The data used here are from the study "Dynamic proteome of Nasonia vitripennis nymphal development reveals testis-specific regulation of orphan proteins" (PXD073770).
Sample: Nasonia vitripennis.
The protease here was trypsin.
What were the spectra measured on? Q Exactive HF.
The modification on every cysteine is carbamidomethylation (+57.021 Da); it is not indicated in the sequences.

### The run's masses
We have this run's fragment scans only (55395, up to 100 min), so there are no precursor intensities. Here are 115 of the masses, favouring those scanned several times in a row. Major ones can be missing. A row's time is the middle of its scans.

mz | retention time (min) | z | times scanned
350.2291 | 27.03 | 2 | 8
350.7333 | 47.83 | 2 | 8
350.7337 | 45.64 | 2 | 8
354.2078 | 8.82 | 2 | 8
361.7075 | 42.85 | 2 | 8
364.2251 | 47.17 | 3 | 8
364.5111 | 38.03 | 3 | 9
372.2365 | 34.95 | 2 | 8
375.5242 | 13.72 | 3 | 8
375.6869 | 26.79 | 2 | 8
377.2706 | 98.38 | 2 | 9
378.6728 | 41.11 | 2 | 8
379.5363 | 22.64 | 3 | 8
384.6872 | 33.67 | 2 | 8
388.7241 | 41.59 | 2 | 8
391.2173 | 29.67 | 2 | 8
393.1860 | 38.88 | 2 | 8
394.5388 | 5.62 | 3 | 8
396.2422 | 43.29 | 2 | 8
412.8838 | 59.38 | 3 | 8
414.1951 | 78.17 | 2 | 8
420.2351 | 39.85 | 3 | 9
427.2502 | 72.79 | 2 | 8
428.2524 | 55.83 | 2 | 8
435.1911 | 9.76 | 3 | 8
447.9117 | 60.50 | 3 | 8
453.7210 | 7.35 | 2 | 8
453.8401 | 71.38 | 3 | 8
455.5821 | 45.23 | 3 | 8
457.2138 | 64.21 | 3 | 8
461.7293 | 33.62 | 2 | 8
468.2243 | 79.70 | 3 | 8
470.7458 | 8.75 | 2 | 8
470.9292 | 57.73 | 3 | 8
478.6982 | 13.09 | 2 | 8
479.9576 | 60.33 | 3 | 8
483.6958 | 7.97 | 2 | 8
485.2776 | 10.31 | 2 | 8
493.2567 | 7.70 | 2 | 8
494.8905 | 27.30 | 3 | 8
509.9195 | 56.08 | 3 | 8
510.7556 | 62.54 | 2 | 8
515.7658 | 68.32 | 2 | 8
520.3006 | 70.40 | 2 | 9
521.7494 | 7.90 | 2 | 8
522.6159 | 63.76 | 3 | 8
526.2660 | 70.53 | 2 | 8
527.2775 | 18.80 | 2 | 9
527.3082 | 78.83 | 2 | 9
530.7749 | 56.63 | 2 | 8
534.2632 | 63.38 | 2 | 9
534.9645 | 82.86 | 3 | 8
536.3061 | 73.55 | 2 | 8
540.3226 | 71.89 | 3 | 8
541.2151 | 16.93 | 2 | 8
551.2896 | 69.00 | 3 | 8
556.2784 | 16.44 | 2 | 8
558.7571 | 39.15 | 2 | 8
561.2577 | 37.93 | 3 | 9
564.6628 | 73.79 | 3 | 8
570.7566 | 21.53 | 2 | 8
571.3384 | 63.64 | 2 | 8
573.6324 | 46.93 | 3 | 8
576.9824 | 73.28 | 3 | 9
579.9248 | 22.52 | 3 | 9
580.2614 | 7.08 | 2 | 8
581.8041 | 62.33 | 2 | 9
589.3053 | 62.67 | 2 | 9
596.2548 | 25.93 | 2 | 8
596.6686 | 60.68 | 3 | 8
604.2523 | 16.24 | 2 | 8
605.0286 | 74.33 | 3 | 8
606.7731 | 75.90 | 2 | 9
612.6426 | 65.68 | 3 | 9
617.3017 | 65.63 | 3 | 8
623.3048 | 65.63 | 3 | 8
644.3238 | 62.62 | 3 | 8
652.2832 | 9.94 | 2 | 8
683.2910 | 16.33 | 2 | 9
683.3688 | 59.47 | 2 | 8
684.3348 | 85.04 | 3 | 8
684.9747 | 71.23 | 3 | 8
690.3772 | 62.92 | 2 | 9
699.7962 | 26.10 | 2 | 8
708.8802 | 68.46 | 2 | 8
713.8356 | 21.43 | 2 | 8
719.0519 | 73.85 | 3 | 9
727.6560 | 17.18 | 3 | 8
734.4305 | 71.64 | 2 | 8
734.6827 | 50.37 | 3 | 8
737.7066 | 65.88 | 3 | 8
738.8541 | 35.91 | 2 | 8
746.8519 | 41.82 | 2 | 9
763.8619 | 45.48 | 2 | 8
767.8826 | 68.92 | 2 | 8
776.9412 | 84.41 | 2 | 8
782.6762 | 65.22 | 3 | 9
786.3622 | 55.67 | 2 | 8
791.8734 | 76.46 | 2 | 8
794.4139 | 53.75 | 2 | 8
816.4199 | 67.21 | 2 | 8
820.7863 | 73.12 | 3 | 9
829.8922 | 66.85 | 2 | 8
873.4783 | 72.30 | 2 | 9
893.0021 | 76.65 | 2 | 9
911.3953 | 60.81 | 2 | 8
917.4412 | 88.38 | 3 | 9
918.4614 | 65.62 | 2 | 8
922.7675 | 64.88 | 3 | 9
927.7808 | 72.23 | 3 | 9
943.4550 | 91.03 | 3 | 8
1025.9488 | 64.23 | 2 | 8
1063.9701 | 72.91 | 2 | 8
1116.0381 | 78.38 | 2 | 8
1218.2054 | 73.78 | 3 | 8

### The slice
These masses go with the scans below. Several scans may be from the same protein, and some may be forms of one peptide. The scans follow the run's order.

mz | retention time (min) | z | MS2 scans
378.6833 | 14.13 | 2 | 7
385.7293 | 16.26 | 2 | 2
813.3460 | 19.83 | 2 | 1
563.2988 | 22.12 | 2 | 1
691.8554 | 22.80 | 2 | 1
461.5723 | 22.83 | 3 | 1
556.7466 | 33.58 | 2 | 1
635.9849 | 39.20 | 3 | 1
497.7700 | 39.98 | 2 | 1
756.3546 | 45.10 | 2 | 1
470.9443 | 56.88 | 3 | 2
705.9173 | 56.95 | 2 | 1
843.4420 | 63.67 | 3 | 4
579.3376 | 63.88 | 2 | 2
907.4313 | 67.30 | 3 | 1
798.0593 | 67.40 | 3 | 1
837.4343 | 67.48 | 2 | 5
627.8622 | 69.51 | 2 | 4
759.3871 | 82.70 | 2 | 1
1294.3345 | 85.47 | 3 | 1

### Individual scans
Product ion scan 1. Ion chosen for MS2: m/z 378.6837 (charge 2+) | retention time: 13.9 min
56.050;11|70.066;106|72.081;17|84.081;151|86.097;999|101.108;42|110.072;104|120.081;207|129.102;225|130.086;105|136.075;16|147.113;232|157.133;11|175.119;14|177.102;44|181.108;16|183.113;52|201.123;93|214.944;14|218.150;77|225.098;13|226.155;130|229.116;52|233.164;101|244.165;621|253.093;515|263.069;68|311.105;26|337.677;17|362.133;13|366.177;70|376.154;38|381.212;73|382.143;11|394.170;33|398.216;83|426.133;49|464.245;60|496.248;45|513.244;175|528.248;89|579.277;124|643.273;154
Explained peaks: none made
Interpretation: not identified

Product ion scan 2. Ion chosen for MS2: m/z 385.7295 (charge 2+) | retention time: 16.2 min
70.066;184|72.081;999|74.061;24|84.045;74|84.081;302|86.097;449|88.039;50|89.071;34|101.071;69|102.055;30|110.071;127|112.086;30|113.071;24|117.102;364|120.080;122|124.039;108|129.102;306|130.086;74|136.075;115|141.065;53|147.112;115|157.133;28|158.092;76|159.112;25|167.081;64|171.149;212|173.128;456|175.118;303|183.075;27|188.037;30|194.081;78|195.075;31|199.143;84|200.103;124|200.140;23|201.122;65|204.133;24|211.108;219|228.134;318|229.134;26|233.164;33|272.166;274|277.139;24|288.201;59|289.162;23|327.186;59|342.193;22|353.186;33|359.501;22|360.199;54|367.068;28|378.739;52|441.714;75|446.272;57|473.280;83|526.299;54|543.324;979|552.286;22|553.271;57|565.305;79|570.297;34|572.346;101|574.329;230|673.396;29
Explained peaks:
| m/z | ion |
|---|---|
| 70.066 | imm. P |
| 72.081 | imm. V |
| 74.061 | imm. T |
| 84.045 | imm. Q-NH3 |
| 86.097 | imm. L/I |
| 101.071 | imm. Q |
| 112.086 | imm. R-NH3 |
| 158.092 | y1-NH3 |
| 175.118 | y1 |
| 200.140 | a2 |
| 211.108 | b2-NH3 |
| 228.134 | b2 |
| 272.166 | y5^2 |
| 288.201 | y2 |
| 327.186 | y6-H2O^2 |
| 446.272 | y4 |
| 526.299 | y5-NH3 |
| 543.324 | y5 |
Interpretation: VQPGTIR
Chance of being right: 25%
Another precursor seems to contribute: AQVLAGGR/2 at m/z 386.23, with b2 200.103, y3 289.162, y4 360.199, y5 473.280, y6 572.346

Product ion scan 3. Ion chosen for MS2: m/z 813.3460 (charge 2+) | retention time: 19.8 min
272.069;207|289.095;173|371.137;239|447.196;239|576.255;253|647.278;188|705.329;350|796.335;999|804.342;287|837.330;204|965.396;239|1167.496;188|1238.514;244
Explained peaks:
| m/z | ion |
|---|---|
| 272.069 | b2-NH3 |
| 289.095 | b2 |
| 371.137 | b3-NH3 |
| 804.342 | precursor-H2O^2 |
| 837.330 | y8 |
| 965.396 | y10 |
| 1167.496 | y12 |
| 1238.514 | y13 |
Interpretation: QCVATTGADACDTAGK
Chance of being right: 90%
From: Putative odorant binding protein 65 (OBP65, G8B1S0)

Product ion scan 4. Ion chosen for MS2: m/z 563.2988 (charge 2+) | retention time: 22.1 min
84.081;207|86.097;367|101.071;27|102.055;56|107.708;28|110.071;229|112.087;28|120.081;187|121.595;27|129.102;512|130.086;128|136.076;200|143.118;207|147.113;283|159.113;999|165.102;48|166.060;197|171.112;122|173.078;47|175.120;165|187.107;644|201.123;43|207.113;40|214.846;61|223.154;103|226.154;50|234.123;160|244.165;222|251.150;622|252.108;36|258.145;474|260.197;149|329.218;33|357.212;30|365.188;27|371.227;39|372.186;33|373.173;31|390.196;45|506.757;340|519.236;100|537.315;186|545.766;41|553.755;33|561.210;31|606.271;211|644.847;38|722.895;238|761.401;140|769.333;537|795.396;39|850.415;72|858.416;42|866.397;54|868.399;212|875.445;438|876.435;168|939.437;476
Explained peaks:
| m/z | ion |
|---|---|
| 84.081 | imm. K-NH3 |
| 86.097 | imm. L/I |
| 102.055 | imm. E |
| 110.071 | imm. H |
| 129.102 | y1-H2O |
| 130.086 | y1-NH3 |
| 147.113 | y1 |
| 223.154 | a2 |
| 251.150 | b2 |
| 260.197 | y2 |
| 365.188 | b3 |
| 371.227 | y3-H2O |
| 372.186 | NSAV internal |
| 373.173 | SAVD internal |
| 506.757 | y9^2 |
| 761.401 | y7 |
| 858.416 | y8-NH3 |
| 866.397 | b8 |
| 875.445 | y8 |
Interpretation: LHNSAVDELK
Chance of being right: 99%
From: Serine/threonine-protein phosphatase 2A activator (100122668, A0A7M7H7K3)
Another precursor seems to contribute: SVAVYSEQDK/2 at m/z 563.28, with b2 187.107, b3 258.145, b4 357.212, y3 390.196, y4 519.236, y5 606.271, y6 769.333, y7 868.399, y8 939.437

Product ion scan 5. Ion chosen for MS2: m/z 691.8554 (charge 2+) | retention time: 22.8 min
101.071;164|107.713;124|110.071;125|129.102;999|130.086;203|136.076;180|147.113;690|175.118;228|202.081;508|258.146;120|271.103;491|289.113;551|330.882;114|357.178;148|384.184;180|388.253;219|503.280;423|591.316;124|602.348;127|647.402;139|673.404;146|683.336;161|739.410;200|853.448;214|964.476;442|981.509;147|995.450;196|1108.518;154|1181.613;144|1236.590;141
Explained peaks:
| m/z | ion |
|---|---|
| 101.071 | imm. Q |
| 110.071 | imm. H |
| 129.102 | y1-H2O |
| 130.086 | y1-NH3 |
| 147.113 | y1 |
| 202.081 | b2 |
| 258.146 | y2-NH3 |
| 271.103 | b3-H2O |
| 289.113 | b3 |
| 384.184 | b4-H2O |
| 388.253 | y3 |
| 503.280 | y4 |
| 591.316 | y10^2 |
| 602.348 | y5 |
| 683.336 | precursor-NH3^2 |
| 739.410 | y6 |
| 853.448 | y7 |
| 964.476 | y8-NH3 |
| 981.509 | y8 |
| 995.450 | b9 |
| 1181.613 | y10 |
| 1236.590 | b11 |
Interpretation: SNSIQNHVDLQK
Chance of being right: 99%
From: Hydroxymethylglutaryl-CoA synthase (100116401, A0A7M7HBR4)

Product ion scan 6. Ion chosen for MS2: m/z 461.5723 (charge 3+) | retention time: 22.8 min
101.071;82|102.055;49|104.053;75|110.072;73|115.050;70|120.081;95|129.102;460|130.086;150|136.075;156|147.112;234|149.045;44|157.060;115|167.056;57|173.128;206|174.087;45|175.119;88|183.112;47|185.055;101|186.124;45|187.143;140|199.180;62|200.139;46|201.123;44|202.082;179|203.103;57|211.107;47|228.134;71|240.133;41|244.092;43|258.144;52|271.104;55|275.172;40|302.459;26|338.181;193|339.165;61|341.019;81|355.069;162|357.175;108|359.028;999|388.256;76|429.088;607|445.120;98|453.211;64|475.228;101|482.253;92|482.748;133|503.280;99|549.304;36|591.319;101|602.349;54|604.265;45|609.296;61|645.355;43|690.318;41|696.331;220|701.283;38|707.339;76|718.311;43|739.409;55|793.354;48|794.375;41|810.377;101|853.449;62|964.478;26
The same neutral mass as scan 5, in a different charge state and at about the same time. Recurring here: scan 5's b2, y1, y3, y4, y5, y6, y7 and y10^2.
Explained peaks:
| m/z | ion |
|---|---|
| 101.071 | imm. Q |
| 110.072 | imm. H |
| 129.102 | y1-H2O |
| 130.086 | y1-NH3 |
| 147.112 | y1 |
| 174.087 | a2 |
| 185.055 | b2-NH3 |
| 202.082 | b2 |
| 258.144 | y2-NH3 |
| 271.104 | b3-H2O |
| 275.172 | y2 |
| 357.175 | DLQ internal |
| 388.256 | y3 |
| 482.253 | y8-H2O^2 |
| 482.748 | y8-NH3^2 |
| 503.280 | y4 |
| 591.319 | y10^2 |
| 602.349 | y5 |
| 739.409 | y6 |
| 853.449 | y7 |
| 964.478 | y8-NH3 |
Interpretation: SNSIQNHVDLQK
Chance of being right: 99%
From: Hydroxymethylglutaryl-CoA synthase (100116401, A0A7M7HBR4)
Another precursor seems to contribute: LNSGVDYR/2 at m/z 462.23, with y1 175.119, b2 228.134, y2 338.181, y3 453.211, y5 609.296, y6 696.331, y7 810.377

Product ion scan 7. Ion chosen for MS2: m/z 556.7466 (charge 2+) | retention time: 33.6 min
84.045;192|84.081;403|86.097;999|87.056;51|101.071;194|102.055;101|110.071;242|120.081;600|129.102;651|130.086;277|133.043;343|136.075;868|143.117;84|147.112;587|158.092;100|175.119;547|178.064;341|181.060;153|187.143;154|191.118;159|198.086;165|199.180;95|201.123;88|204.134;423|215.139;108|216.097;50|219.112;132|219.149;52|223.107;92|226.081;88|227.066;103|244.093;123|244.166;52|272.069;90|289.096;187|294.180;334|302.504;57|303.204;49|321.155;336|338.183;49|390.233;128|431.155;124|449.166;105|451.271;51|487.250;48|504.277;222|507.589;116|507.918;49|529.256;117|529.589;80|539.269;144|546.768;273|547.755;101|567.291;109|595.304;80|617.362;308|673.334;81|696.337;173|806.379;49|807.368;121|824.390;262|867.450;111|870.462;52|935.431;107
Explained peaks:
| m/z | ion |
|---|---|
| 84.045 | imm. E-H2O |
| 84.081 | imm. K-NH3 |
| 86.097 | imm. L/I |
| 101.071 | imm. Q |
| 102.055 | imm. E |
| 120.081 | imm. F |
| 129.102 | y1-H2O |
| 130.086 | y1-NH3 |
| 133.043 | a1 |
| 147.112 | y1 |
| 272.069 | b2-NH3 |
| 289.096 | b2 |
| 294.180 | y2 |
| 390.233 | y3-NH3 |
| 567.291 | y4 |
| 696.337 | y5 |
| 806.379 | y6-H2O |
| 807.368 | y6-NH3 |
| 824.390 | y6 |
| 935.431 | y7-NH3 |
Interpretation: CQQECLFK
Chance of being right: 99%
From: Uncharacterized protein (100123729, A0A7M6US96)
Another precursor seems to contribute: QDSYLNSVGK/2 at m/z 555.78, with y2 204.134, b2 244.093, y3 303.204, y5 504.277, y6 617.362, y8 867.450

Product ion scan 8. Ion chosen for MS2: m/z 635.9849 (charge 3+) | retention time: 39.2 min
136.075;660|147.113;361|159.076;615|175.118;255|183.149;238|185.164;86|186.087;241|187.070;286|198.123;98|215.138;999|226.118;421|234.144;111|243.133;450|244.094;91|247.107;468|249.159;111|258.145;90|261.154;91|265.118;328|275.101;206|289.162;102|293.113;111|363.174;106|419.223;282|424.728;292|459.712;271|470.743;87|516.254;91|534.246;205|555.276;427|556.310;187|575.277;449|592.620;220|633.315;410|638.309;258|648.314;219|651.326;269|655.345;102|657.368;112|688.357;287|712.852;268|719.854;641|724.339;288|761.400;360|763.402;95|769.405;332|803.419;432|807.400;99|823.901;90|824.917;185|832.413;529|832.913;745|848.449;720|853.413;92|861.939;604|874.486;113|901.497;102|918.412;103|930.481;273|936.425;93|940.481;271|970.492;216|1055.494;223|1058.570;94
Explained peaks:
| m/z | ion |
|---|---|
| 147.113 | y1 |
| 215.138 | a2 |
| 234.144 | y2 |
| 243.133 | b2 |
| 363.174 | PQH internal |
| 419.223 | y4 |
| 470.743 | y9^2 |
| 534.246 | y5 |
| 555.276 | y15^3 |
| 633.315 | y6 |
| 651.326 | y12^2 |
| 719.854 | y13^2 |
| 724.339 | PQHFVD internal |
| 803.419 | y8 |
| 823.901 | y15-NH3^2 |
| 832.413 | y15^2 |
| 832.913 | y15^2 M+1 |
| 940.481 | y9 |
| 1055.494 | y10 |
Interpretation: IEPQHFVDHGIVDANSK
Chance of being right: 99%
From: Serine/threonine-protein phosphatase 2A activator (100122668, A0A7M7H7K3)

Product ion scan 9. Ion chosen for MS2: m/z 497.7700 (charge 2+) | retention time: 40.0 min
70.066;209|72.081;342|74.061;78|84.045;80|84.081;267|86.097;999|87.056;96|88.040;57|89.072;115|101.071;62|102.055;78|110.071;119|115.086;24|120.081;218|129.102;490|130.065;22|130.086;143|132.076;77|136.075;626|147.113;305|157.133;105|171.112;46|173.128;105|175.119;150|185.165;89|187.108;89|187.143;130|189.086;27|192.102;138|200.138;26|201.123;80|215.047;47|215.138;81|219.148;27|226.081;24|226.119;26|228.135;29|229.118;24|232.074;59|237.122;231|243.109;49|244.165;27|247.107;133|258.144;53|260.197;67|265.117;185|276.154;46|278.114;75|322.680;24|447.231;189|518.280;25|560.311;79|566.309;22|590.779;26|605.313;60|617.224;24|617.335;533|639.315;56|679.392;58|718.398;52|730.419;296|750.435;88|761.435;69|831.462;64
Explained peaks:
| m/z | ion |
|---|---|
| 74.061 | imm. T |
| 84.045 | imm. Q-NH3 |
| 86.097 | imm. L/I |
| 101.071 | imm. Q |
| 136.075 | imm. Y |
| 171.112 | IG internal |
| 175.119 | y1 |
| 187.143 | TI-CO internal |
| 215.138 | TI internal |
| 228.135 | GLG internal |
| 237.122 | a2 |
| 247.107 | b2-H2O |
| 265.117 | b2 |
| 447.231 | y4 |
| 560.311 | y5 |
| 617.335 | y6 |
| 730.419 | y7 |
| 831.462 | y8 |
Interpretation: YTIGLGQSR
Chance of being right: 99%
From: Hydroxymethylglutaryl-CoA synthase (100116401, A0A7M7HBR4)

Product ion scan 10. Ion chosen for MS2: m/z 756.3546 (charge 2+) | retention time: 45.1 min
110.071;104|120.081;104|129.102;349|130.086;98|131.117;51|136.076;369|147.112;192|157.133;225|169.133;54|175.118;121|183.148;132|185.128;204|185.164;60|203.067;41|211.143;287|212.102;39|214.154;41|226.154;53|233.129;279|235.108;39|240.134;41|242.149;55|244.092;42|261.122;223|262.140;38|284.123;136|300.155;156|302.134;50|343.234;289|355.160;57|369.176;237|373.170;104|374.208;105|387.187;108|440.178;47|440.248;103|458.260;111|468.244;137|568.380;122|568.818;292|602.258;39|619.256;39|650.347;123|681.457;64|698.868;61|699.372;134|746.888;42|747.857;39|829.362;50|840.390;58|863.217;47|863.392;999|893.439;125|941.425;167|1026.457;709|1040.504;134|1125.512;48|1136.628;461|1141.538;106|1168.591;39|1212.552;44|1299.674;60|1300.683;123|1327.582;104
Explained peaks:
| m/z | ion |
|---|---|
| 129.102 | y1-H2O |
| 130.086 | y1-NH3 |
| 136.076 | imm. Y |
| 147.112 | y1 |
| 157.133 | a2 |
| 185.128 | b2 |
| 203.067 | DS internal |
| 233.129 | YP-CO internal |
| 261.122 | YP internal |
| 262.140 | y2 |
| 284.123 | DSV-H2O internal |
| 300.155 | b3 |
| 302.134 | DSV internal |
| 369.176 | b4-H2O |
| 373.170 | SAVD internal |
| 387.187 | b4 |
| 468.244 | b5-H2O |
| 602.258 | PCSSAV internal |
| 863.392 | y8 |
| 1026.457 | y9 |
| 1125.512 | y10 |
| 1212.552 | y11 |
| 1327.582 | y12 |
Interpretation: ALDSVYPCSSAVDK
Chance of being right: 99%
From: Serine/threonine-protein phosphatase 2A activator (100122668, A0A7M7H7K3)
Another precursor seems to contribute: IPYPNEDLPKPVK/2 at m/z 755.42, with b2 211.143, y3 343.234, b3 374.208, y5 568.380, y10 1136.628

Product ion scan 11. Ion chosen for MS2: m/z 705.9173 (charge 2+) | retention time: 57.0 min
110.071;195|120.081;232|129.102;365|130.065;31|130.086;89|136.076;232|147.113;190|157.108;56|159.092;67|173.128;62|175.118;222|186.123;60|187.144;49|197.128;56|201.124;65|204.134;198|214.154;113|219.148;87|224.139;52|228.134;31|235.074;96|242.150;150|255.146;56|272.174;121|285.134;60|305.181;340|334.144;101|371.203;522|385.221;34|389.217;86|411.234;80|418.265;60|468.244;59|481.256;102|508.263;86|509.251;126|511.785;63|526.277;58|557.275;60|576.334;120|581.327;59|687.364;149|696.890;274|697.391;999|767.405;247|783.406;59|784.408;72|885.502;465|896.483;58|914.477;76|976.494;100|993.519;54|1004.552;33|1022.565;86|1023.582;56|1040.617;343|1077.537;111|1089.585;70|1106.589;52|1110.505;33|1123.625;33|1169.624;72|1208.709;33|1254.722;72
Explained peaks:
| m/z | ion |
|---|---|
| 157.108 | y1-H2O |
| 175.118 | y1 |
| 371.203 | b3 |
| 385.221 | y3-NH3 |
| 481.256 | b5-H2O |
| 697.391 | precursor-NH3^2 |
| 783.406 | b8 |
| 896.483 | b9 |
| 1023.582 | y10-NH3 |
| 1040.617 | y10 |
| 1106.589 | b11-NH3 |
| 1123.625 | b11 |
| 1254.722 | y12 |
Interpretation: RVDGAGINIINLR
Chance of being right: 90%
From: Small ribosomal subunit protein uS2 (100116902, A0A7M7H7K0)
Another precursor seems to contribute: QLFHPEQLITGK/2 at m/z 705.89, with y1 147.113, y2 204.134, b2 242.150, y3 305.181, b3 389.217, y4 418.265, b4 526.277, y8 885.502, b8 993.519, y9 1022.565, y10 1169.624

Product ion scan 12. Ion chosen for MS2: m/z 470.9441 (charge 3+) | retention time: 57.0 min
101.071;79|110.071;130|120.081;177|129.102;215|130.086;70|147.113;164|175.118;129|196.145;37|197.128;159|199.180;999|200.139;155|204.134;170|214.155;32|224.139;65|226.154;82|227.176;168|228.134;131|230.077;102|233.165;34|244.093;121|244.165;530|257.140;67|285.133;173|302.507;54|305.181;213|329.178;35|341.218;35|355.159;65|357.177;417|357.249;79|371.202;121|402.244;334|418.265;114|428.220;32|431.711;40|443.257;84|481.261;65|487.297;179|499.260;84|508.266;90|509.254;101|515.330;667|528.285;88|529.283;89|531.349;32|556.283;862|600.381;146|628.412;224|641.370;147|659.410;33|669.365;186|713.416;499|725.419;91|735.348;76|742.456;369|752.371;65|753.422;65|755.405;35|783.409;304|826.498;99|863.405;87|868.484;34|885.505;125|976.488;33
Same neutral mass as scan 11, in a different charge state and at about the same time. Shared peaks include scan 11's b3, b8 and y1.
Explained peaks:
| m/z | ion |
|---|---|
| 175.118 | y1 |
| 244.093 | DGA internal |
| 341.218 | INI internal |
| 371.202 | b3 |
| 402.244 | y3 |
| 428.220 | b4 |
| 499.260 | b5 |
| 515.330 | y4 |
| 528.285 | a6 |
| 556.283 | b6 |
| 628.412 | y5 |
| 641.370 | a7 |
| 669.365 | b7 |
| 742.456 | y6 |
| 783.409 | b8 |
Interpretation: RVDGAGINIINLR
Chance of being right: 99%
From: Small ribosomal subunit protein uS2 (100116902, A0A7M7H7K0)
Another precursor seems to contribute: QLFHPEQLITGK/3 at m/z 470.93, with y1 147.113, y2 204.134, y3 305.181, y4 418.265, y5 531.349, y6 659.410, b6 752.371, y8 885.505

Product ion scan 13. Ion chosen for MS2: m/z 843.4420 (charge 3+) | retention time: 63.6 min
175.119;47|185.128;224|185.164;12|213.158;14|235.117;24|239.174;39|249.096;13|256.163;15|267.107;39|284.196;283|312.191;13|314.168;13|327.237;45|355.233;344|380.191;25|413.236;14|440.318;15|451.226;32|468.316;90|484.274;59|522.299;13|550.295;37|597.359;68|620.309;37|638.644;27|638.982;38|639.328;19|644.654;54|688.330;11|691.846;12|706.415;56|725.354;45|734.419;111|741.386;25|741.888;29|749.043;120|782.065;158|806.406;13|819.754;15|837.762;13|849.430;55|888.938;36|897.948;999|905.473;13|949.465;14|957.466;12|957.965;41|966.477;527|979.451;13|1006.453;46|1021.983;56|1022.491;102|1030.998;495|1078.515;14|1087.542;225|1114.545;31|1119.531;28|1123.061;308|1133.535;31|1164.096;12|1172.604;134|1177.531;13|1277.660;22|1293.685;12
Explained peaks:
| m/z | ion |
|---|---|
| 175.119 | y1 |
| 185.128 | b2 |
| 185.164 | IV-CO internal |
| 213.158 | IV internal |
| 235.117 | HP internal |
| 249.096 | EH-H2O internal |
| 267.107 | EH internal |
| 284.196 | b3 |
| 314.168 | AIE internal |
| 327.237 | a4 |
| 355.233 | b4 |
| 380.191 | IEH internal |
| 413.236 | VAIE internal |
| 451.226 | AIEH internal |
| 468.316 | b5 |
| 597.359 | b6 |
| 620.309 | y5 |
| 691.846 | y11^2 |
| 734.419 | b7 |
| 741.386 | y12^2 |
| 741.888 | y12^2 M+1 |
| 749.043 | y19^3 |
| 782.065 | y20^3 |
| 819.754 | y21^3 |
| 837.762 | precursor-NH3^3 |
| 849.430 | y14^2 |
| 888.938 | y15-H2O^2 |
| 897.948 | y15^2 |
| 957.466 | y16-H2O^2 |
| 957.965 | y16-NH3^2 |
| 966.477 | y16^2 |
| 1006.453 | y8-NH3 |
| 1022.491 | y17-NH3^2 |
| 1030.998 | y17^2 |
| 1087.542 | y18^2 |
| 1114.545 | y19-NH3^2 |
| 1119.531 | y9-NH3 |
| 1123.061 | y19^2 |
| 1172.604 | y20^2 |
| 1293.685 | b12 |
Interpretation: AIVAIEHPSEVFVISCRPYGQR
Chance of being right: 99%
From: Small ribosomal subunit protein uS2 (100116902, A0A7M7H7K0)

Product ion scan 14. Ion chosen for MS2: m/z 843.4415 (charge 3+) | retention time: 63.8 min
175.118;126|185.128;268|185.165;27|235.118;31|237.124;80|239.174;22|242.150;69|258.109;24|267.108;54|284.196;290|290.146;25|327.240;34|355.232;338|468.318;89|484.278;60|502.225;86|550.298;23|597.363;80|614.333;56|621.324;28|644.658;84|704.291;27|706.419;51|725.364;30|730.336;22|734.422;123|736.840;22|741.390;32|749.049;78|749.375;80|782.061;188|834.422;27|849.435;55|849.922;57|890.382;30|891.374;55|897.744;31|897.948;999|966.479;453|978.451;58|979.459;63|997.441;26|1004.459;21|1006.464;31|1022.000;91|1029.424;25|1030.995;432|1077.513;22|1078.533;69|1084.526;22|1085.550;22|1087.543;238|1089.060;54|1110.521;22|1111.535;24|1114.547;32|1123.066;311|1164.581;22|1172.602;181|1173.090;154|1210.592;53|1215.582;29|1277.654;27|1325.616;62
The same precursor as scan 13 and at about the same time. The peaks in common include that scan's y14^2, y15^2, y16^2, y17^2, y18^2, y19^2, y20^2 and y20^3.
Explained peaks:
| m/z | ion |
|---|---|
| 175.118 | y1 |
| 185.128 | b2 |
| 235.118 | HP internal |
| 267.108 | EH internal |
| 284.196 | b3 |
| 327.240 | a4 |
| 355.232 | b4 |
| 468.318 | b5 |
| 597.363 | b6 |
| 706.419 | a7 |
| 734.422 | b7 |
| 741.390 | y12^2 |
| 782.061 | y20^3 |
| 849.435 | y14^2 |
| 897.948 | y15^2 |
| 966.479 | y16^2 |
| 1006.464 | y8-NH3 |
| 1022.000 | y17-H2O^2 |
| 1030.995 | y17^2 |
| 1078.533 | y18-H2O^2 |
| 1087.543 | y18^2 |
| 1114.547 | y19-NH3^2 |
| 1123.066 | y19^2 |
| 1172.602 | y20^2 |
Interpretation: AIVAIEHPSEVFVISCRPYGQR
Chance of being right: 90%
From: Small ribosomal subunit protein uS2 (100116902, A0A7M7H7K0)

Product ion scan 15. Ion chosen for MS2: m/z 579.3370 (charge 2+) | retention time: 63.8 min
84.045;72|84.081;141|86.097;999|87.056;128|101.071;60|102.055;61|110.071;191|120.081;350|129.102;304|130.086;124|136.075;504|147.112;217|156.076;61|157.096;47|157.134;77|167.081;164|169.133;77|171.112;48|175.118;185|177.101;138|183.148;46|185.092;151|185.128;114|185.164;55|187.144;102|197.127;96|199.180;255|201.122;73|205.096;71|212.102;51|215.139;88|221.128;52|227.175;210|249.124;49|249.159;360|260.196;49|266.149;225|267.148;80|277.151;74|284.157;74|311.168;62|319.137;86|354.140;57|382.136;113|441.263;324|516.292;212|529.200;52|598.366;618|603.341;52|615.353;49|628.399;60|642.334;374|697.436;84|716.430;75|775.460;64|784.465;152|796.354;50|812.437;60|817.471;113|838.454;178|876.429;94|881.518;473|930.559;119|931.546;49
Explained peaks:
| m/z | ion |
|---|---|
| 86.097 | imm. L/I |
| 87.056 | imm. N |
| 136.075 | imm. Y |
| 175.118 | y1 |
| 249.159 | a2 |
| 277.151 | b2 |
| 311.168 | VPN internal |
| 441.263 | y8^2 |
| 598.366 | y5 |
| 697.436 | y6 |
| 784.465 | y7 |
| 881.518 | y8 |
Interpretation: LYPSVPNVLR
Chance of being right: 99%
From: Cytochrome P450 (100117726, A0A7M7QAK6)

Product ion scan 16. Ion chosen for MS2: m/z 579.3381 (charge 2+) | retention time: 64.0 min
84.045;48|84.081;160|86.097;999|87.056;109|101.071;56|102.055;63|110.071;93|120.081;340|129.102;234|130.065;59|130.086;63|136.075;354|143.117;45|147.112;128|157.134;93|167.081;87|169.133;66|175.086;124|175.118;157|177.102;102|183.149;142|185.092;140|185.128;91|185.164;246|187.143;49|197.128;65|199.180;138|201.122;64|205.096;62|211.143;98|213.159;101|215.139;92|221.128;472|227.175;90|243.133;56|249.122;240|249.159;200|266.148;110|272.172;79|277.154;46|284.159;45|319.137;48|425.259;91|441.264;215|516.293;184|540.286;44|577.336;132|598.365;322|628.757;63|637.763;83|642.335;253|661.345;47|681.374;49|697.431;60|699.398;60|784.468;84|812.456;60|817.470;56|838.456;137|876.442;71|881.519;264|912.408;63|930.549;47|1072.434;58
The same precursor as scan 15 and at about the same time. Shared peaks include that scan's b2, y1, y5, y6, y7, y8 and y8^2.
Explained peaks:
| m/z | ion |
|---|---|
| 86.097 | imm. L/I |
| 87.056 | imm. N |
| 136.075 | imm. Y |
| 175.118 | y1 |
| 249.159 | a2 |
| 266.148 | PSV-H2O internal |
| 277.154 | b2 |
| 284.159 | PSV internal |
| 441.264 | y8^2 |
| 598.365 | y5 |
| 697.431 | y6 |
| 784.468 | y7 |
| 881.519 | y8 |
Interpretation: LYPSVPNVLR
Chance of being right: 99%
From: Cytochrome P450 (100117726, A0A7M7QAK6)

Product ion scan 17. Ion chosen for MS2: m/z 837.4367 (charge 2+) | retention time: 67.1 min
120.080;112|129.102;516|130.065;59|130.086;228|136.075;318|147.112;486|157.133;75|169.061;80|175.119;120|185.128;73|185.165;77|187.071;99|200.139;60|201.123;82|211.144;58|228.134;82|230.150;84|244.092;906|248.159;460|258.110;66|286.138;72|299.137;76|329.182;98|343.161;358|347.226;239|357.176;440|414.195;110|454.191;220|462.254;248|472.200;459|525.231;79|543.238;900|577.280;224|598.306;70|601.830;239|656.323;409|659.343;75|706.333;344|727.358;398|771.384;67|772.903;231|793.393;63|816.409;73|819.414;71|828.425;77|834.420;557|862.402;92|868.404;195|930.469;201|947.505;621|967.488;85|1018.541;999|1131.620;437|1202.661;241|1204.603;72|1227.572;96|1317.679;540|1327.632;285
Explained peaks:
| m/z | ion |
|---|---|
| 129.102 | y1-H2O |
| 130.086 | y1-NH3 |
| 147.112 | y1 |
| 157.133 | AL-CO internal |
| 169.061 | b2-H2O |
| 185.128 | AL internal |
| 187.071 | b2 |
| 201.123 | VT internal |
| 228.134 | GGL internal |
| 230.150 | y2-H2O |
| 244.092 | b3 |
| 248.159 | y2 |
| 286.138 | GLD internal |
| 329.182 | a4 |
| 343.161 | GGLD internal |
| 347.226 | y3 |
| 357.176 | b4 |
| 454.191 | b5-H2O |
| 462.254 | y4 |
| 472.200 | b5 |
| 525.231 | b6-H2O |
| 543.238 | b6 |
| 577.280 | y5 |
| 601.830 | y11^2 |
| 656.323 | b7 |
| 659.343 | y12^2 |
| 706.333 | y6 |
| 727.358 | b8 |
| 772.903 | y15^2 |
| 816.409 | y7-H2O |
| 828.425 | precursor-H2O^2 |
| 834.420 | y7 |
| 930.469 | y8-NH3 |
| 947.505 | y8 |
| 1018.541 | y9 |
| 1131.620 | y10 |
| 1202.661 | y11 |
| 1317.679 | y12 |
| 1327.632 | b13 |
Interpretation: [+42.0106]-SGGLDALALKEDDVTK
Chance of being right: 99%
From: Small ribosomal subunit protein uS2 (100116902, A0A7M7H7K0)

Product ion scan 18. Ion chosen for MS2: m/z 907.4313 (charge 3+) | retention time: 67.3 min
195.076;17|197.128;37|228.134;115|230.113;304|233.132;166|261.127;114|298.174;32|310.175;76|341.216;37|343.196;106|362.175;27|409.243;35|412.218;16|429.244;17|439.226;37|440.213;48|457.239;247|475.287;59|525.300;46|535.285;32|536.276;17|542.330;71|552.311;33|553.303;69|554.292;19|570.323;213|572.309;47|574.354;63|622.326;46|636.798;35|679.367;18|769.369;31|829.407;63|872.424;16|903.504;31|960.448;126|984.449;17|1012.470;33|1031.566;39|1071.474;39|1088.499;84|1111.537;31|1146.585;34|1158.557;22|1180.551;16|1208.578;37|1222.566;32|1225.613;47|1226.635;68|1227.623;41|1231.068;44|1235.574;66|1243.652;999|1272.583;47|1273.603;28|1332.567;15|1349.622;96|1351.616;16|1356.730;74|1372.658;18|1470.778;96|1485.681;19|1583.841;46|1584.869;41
Explained peaks:
| m/z | ion |
|---|---|
| 197.128 | b2-CH4SO |
| 233.132 | a2 |
| 261.127 | b2 |
| 298.174 | b3-CH4SO |
| 310.175 | y2 |
| 362.175 | b3 |
| 409.243 | y3 |
| 439.226 | STHL internal |
| 572.309 | y4 |
| 636.798 | b12^2 |
| 829.407 | y6 |
| 960.448 | y7 |
| 1071.474 | y8-NH3 |
| 1088.499 | y8 |
| 1158.557 | b11 |
| 1235.574 | y9 |
| 1272.583 | b12 |
| 1349.622 | y10 |
| 1485.681 | b14 |
Interpretation: M[+15.9949]LTASTHLGTENVNFQMEQYVYK
Chance of being right: 99%
From: Small ribosomal subunit protein uS2 (100116902, A0A7M7H7K0)
Another precursor seems to contribute: TQLNIPDQETVVNTIK/2 at m/z 906.99, with b2 230.113, b3 343.196, b4 457.239, y4 475.287, b5 570.323, y5 574.354, y9 1031.566, y11 1243.652, y12 1356.730, y13 1470.778

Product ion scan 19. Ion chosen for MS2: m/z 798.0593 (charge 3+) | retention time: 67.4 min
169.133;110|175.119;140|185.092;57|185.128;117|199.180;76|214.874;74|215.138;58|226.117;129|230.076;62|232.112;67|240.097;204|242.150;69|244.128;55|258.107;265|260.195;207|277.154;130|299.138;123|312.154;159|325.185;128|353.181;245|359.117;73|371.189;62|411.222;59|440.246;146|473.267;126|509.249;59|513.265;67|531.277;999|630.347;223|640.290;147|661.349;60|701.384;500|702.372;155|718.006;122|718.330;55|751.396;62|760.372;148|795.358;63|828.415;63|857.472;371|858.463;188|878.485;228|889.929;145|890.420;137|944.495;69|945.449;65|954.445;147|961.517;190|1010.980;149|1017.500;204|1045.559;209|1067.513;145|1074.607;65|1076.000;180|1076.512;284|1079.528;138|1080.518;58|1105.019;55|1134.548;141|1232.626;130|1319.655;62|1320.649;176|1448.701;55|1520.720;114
Explained peaks:
| m/z | ion |
|---|---|
| 226.117 | SGV-H2O internal |
| 240.097 | b2-H2O |
| 244.128 | SGV internal |
| 258.107 | b2 |
| 260.195 | y2 |
| 353.181 | b3-H2O |
| 371.189 | b3 |
| 760.372 | y14^2 |
| 889.929 | y16^2 |
| 944.495 | y8-NH3 |
| 945.449 | y17-H2O^2 |
| 954.445 | y17^2 |
| 961.517 | y8 |
| 1010.980 | y18^2 |
| 1067.513 | y19^2 |
| 1232.626 | y11 |
| 1319.655 | y12 |
| 1320.649 | y12 M+1 |
| 1448.701 | y13 |
Interpretation: EQILECVAESGVDETKVEDIK via the M+1 peak
Chance of being right: 99%
From: Putative odorant binding protein 65 (OBP65, G8B1S0)

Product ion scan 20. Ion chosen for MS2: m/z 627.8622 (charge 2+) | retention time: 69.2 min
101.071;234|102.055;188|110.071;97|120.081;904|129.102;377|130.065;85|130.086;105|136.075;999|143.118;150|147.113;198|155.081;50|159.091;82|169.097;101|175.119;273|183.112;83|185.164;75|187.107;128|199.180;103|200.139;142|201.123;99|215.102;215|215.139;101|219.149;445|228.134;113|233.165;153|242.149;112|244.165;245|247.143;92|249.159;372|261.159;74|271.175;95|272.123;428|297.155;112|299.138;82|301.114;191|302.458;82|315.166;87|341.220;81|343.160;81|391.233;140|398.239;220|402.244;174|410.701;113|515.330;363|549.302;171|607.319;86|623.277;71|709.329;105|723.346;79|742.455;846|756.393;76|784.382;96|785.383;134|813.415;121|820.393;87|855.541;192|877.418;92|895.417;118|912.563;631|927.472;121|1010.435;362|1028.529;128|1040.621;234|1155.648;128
Against scan 12, this peptide measures about 156.10 Da lighter. Recurring here: scan 12's y1, y3, y4 and y6. Moved by the same mass: scan 12's b3 to 215.102 (b2 here), b4 to 272.123 (b3 here), b5 to 343.160 (b4 here).
Explained peaks:
| m/z | ion |
|---|---|
| 175.119 | y1 |
| 187.107 | a2 |
| 215.102 | b2 |
| 242.149 | AGI internal |
| 271.175 | y2-NH3 |
| 272.123 | b3 |
| 301.114 | DGAG internal |
| 315.166 | a4 |
| 341.220 | INI internal |
| 343.160 | b4 |
| 398.239 | GINI internal |
| 402.244 | y3 |
| 515.330 | y4 |
| 742.455 | y6 |
| 855.541 | y7 |
| 912.563 | y8 |
| 1040.621 | y10 |
| 1155.648 | y11 |
Interpretation: VDGAGINIINLR
Chance of being right: 99%
From: Small ribosomal subunit protein uS2 (100116902, A0A7M7H7K0)

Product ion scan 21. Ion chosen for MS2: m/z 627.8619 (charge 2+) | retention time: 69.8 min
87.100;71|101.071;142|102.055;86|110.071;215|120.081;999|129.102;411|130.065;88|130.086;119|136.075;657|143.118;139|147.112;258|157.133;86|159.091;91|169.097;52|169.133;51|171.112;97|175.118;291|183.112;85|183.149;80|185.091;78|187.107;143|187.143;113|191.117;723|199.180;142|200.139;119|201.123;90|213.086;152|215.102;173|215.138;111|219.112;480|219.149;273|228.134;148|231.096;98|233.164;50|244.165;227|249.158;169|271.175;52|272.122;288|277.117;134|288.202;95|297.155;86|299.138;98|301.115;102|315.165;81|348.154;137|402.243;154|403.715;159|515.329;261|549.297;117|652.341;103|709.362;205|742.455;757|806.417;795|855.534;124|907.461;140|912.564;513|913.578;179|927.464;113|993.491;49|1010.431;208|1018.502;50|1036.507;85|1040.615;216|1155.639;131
Same precursor as scan 20. Shared peaks include scan 20's y1, y3, y4, y6, y7, y8, y10 and y11.
Explained peaks:
| m/z | ion |
|---|---|
| 175.118 | y1 |
| 187.107 | a2 |
| 215.102 | b2 |
| 271.175 | y2-NH3 |
| 272.122 | b3 |
| 288.202 | y2 |
| 301.115 | DGAG internal |
| 402.243 | y3 |
| 515.329 | y4 |
| 742.455 | y6 |
| 855.534 | y7 |
| 912.564 | y8 |
| 1040.615 | y10 |
| 1155.639 | y11 |
Interpretation: VDGAGINIINLR
Chance of being right: 99%
From: Small ribosomal subunit protein uS2 (100116902, A0A7M7H7K0)

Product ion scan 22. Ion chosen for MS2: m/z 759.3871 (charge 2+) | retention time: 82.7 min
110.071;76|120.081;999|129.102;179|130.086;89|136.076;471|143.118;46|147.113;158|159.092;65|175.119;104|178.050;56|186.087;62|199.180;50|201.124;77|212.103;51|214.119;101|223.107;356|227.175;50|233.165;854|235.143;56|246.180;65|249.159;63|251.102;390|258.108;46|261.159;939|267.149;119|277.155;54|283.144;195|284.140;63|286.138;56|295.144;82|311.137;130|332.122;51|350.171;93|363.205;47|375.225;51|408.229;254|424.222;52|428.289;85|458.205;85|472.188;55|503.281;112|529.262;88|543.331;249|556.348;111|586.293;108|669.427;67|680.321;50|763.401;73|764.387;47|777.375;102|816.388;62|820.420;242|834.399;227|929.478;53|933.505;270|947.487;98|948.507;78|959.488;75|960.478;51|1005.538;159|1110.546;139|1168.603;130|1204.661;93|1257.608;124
Explained peaks:
| m/z | ion |
|---|---|
| 129.102 | y1-H2O |
| 130.086 | y1-NH3 |
| 136.076 | imm. Y |
| 147.113 | y1 |
| 159.092 | imm. W |
| 223.107 | a2 |
| 251.102 | b2 |
| 350.171 | b3 |
| 543.331 | y4 |
| 1005.538 | y8 |
| 1168.603 | y9 |
Interpretation: SYVYGYLEPWLK
Chance of being right: 99%
From: Cytochrome P450 (100117726, A0A7M7QAK6)

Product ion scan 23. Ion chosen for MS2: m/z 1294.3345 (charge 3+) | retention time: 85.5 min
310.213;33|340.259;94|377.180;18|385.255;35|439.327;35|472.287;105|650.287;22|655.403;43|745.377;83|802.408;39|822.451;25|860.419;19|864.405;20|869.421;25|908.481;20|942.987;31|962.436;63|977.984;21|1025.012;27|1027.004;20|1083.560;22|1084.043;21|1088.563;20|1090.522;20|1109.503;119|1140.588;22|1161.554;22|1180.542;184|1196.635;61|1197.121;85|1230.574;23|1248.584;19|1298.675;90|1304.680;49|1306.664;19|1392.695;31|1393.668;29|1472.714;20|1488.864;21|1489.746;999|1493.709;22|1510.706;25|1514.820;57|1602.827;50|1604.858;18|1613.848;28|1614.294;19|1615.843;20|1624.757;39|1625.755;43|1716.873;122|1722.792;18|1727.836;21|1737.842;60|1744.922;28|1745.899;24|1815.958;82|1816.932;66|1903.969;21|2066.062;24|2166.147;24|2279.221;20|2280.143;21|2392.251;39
Explained peaks:
| m/z | ion |
|---|---|
| 310.213 | IPV internal |
| 340.259 | b3 |
| 377.180 | YVN internal |
| 385.255 | y3 |
| 439.327 | b4 |
| 472.287 | y4 |
| 650.287 | PATDHQ internal |
| 655.403 | b6 |
| 745.377 | y13^2 |
| 802.408 | y7 |
| 908.481 | b17^2 |
| 942.987 | b18-H2O^2 |
| 962.436 | y8 |
| 1025.012 | b19-NH3^2 |
| 1109.503 | y9 |
| 1180.542 | y10 |
| 1196.635 | b22^2 |
| 1304.680 | b12 |
| 1392.695 | y12 |
| 1472.714 | y13-NH3 |
| 1489.746 | y13 |
| 1514.820 | b14 |
| 1602.827 | y14 |
| 1716.873 | y15 |
| 1744.922 | b16 |
| 1815.958 | b17 |
| 2066.062 | b19 |
| 2392.251 | b22 |
Interpretation: LLIVTDPATDHQPITEASYVNIPVIAFCNTDSPLR
Chance of being right: 99%
From: Small ribosomal subunit protein uS2 (100116902, A0A7M7H7K0)

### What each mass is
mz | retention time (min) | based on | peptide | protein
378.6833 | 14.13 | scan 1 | unlabelled | -
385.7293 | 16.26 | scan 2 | VQPGTIR (only a guess) | -
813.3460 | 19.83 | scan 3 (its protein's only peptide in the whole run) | QCVATTGADACDTAGK | OBP65 (rests on one peptide)
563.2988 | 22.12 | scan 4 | LHNSAVDELK | Serine/threonine-protein phosphatase 2A activator (A0A7M7H7K3)
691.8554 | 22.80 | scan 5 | SNSIQNHVDLQK | Hydroxymethylglutaryl-CoA synthase (A0A7M7HBR4)
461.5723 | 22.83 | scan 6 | SNSIQNHVDLQK | Hydroxymethylglutaryl-CoA synthase (A0A7M7HBR4)
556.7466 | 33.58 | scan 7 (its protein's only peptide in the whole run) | CQQECLFK | Uncharacterized protein (A0A7M6US96) (rests on one peptide)
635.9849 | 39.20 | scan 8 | IEPQHFVDHGIVDANSK | Serine/threonine-protein phosphatase 2A activator (A0A7M7H7K3)
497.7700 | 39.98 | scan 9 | YTIGLGQSR | Hydroxymethylglutaryl-CoA synthase (A0A7M7HBR4)
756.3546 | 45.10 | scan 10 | ALDSVYPCSSAVDK | Serine/threonine-protein phosphatase 2A activator (A0A7M7H7K3)
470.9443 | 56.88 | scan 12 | RVDGAGINIINLR | Small ribosomal subunit protein uS2 (A0A7M7H7K0)
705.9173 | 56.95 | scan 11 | RVDGAGINIINLR | Small ribosomal subunit protein uS2 (A0A7M7H7K0)
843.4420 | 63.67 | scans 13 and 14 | AIVAIEHPSEVFVISCRPYGQR | Small ribosomal subunit protein uS2 (A0A7M7H7K0)
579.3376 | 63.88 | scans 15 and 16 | LYPSVPNVLR | Cytochrome P450 (A0A7M7QAK6)
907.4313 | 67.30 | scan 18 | M[+15.9949]LTASTHLGTENVNFQMEQYVYK | Small ribosomal subunit protein uS2 (A0A7M7H7K0)
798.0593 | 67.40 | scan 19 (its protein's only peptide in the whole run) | EQILECVAESGVDETKVEDIK via the M+1 peak | OBP65 (rests on one peptide)
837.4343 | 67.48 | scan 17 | [+42.0106]-SGGLDALALKEDDVTK | Small ribosomal subunit protein uS2 (A0A7M7H7K0)
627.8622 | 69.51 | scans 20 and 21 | VDGAGINIINLR | Small ribosomal subunit protein uS2 (A0A7M7H7K0)
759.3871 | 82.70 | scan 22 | SYVYGYLEPWLK | Cytochrome P450 (A0A7M7QAK6)
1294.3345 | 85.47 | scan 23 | LLIVTDPATDHQPITEASYVNIPVIAFCNTDSPLR | Small ribosomal subunit protein uS2 (A0A7M7H7K0)

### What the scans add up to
- Scans 3 and 19: 2 peptides of Putative odorant binding protein 65 (OBP65, G8B1S0). These scans cover residues 28-48 and 93-108 of its 127 residues.
- Scans 4, 8 and 10: 3 peptides of Serine/threonine-protein phosphatase 2A activator (100122668, A0A7M7H7K3). These scans cover residues 71-84, 120-129 and 241-257 of its 349 residues.
- Scans 5, 6 and 9: 2 peptides of Hydroxymethylglutaryl-CoA synthase (100116401, A0A7M7HBR4). These scans cover residues 36-44 and 274-285 of its 458 residues.
- Scans 11, 12, 13, 14, 17, 18, 20, 21 and 23: 6 peptides of Small ribosomal subunit protein uS2 (100116902, A0A7M7H7K0). These scans cover residues 2-40, 42-54, 66-87 and 123-157 of its 317 residues.
- Scans 15, 16 and 22: 2 peptides of Cytochrome P450 (100117726, A0A7M7QAK6). These scans cover residues 98-109 and 376-385 of its 507 residues.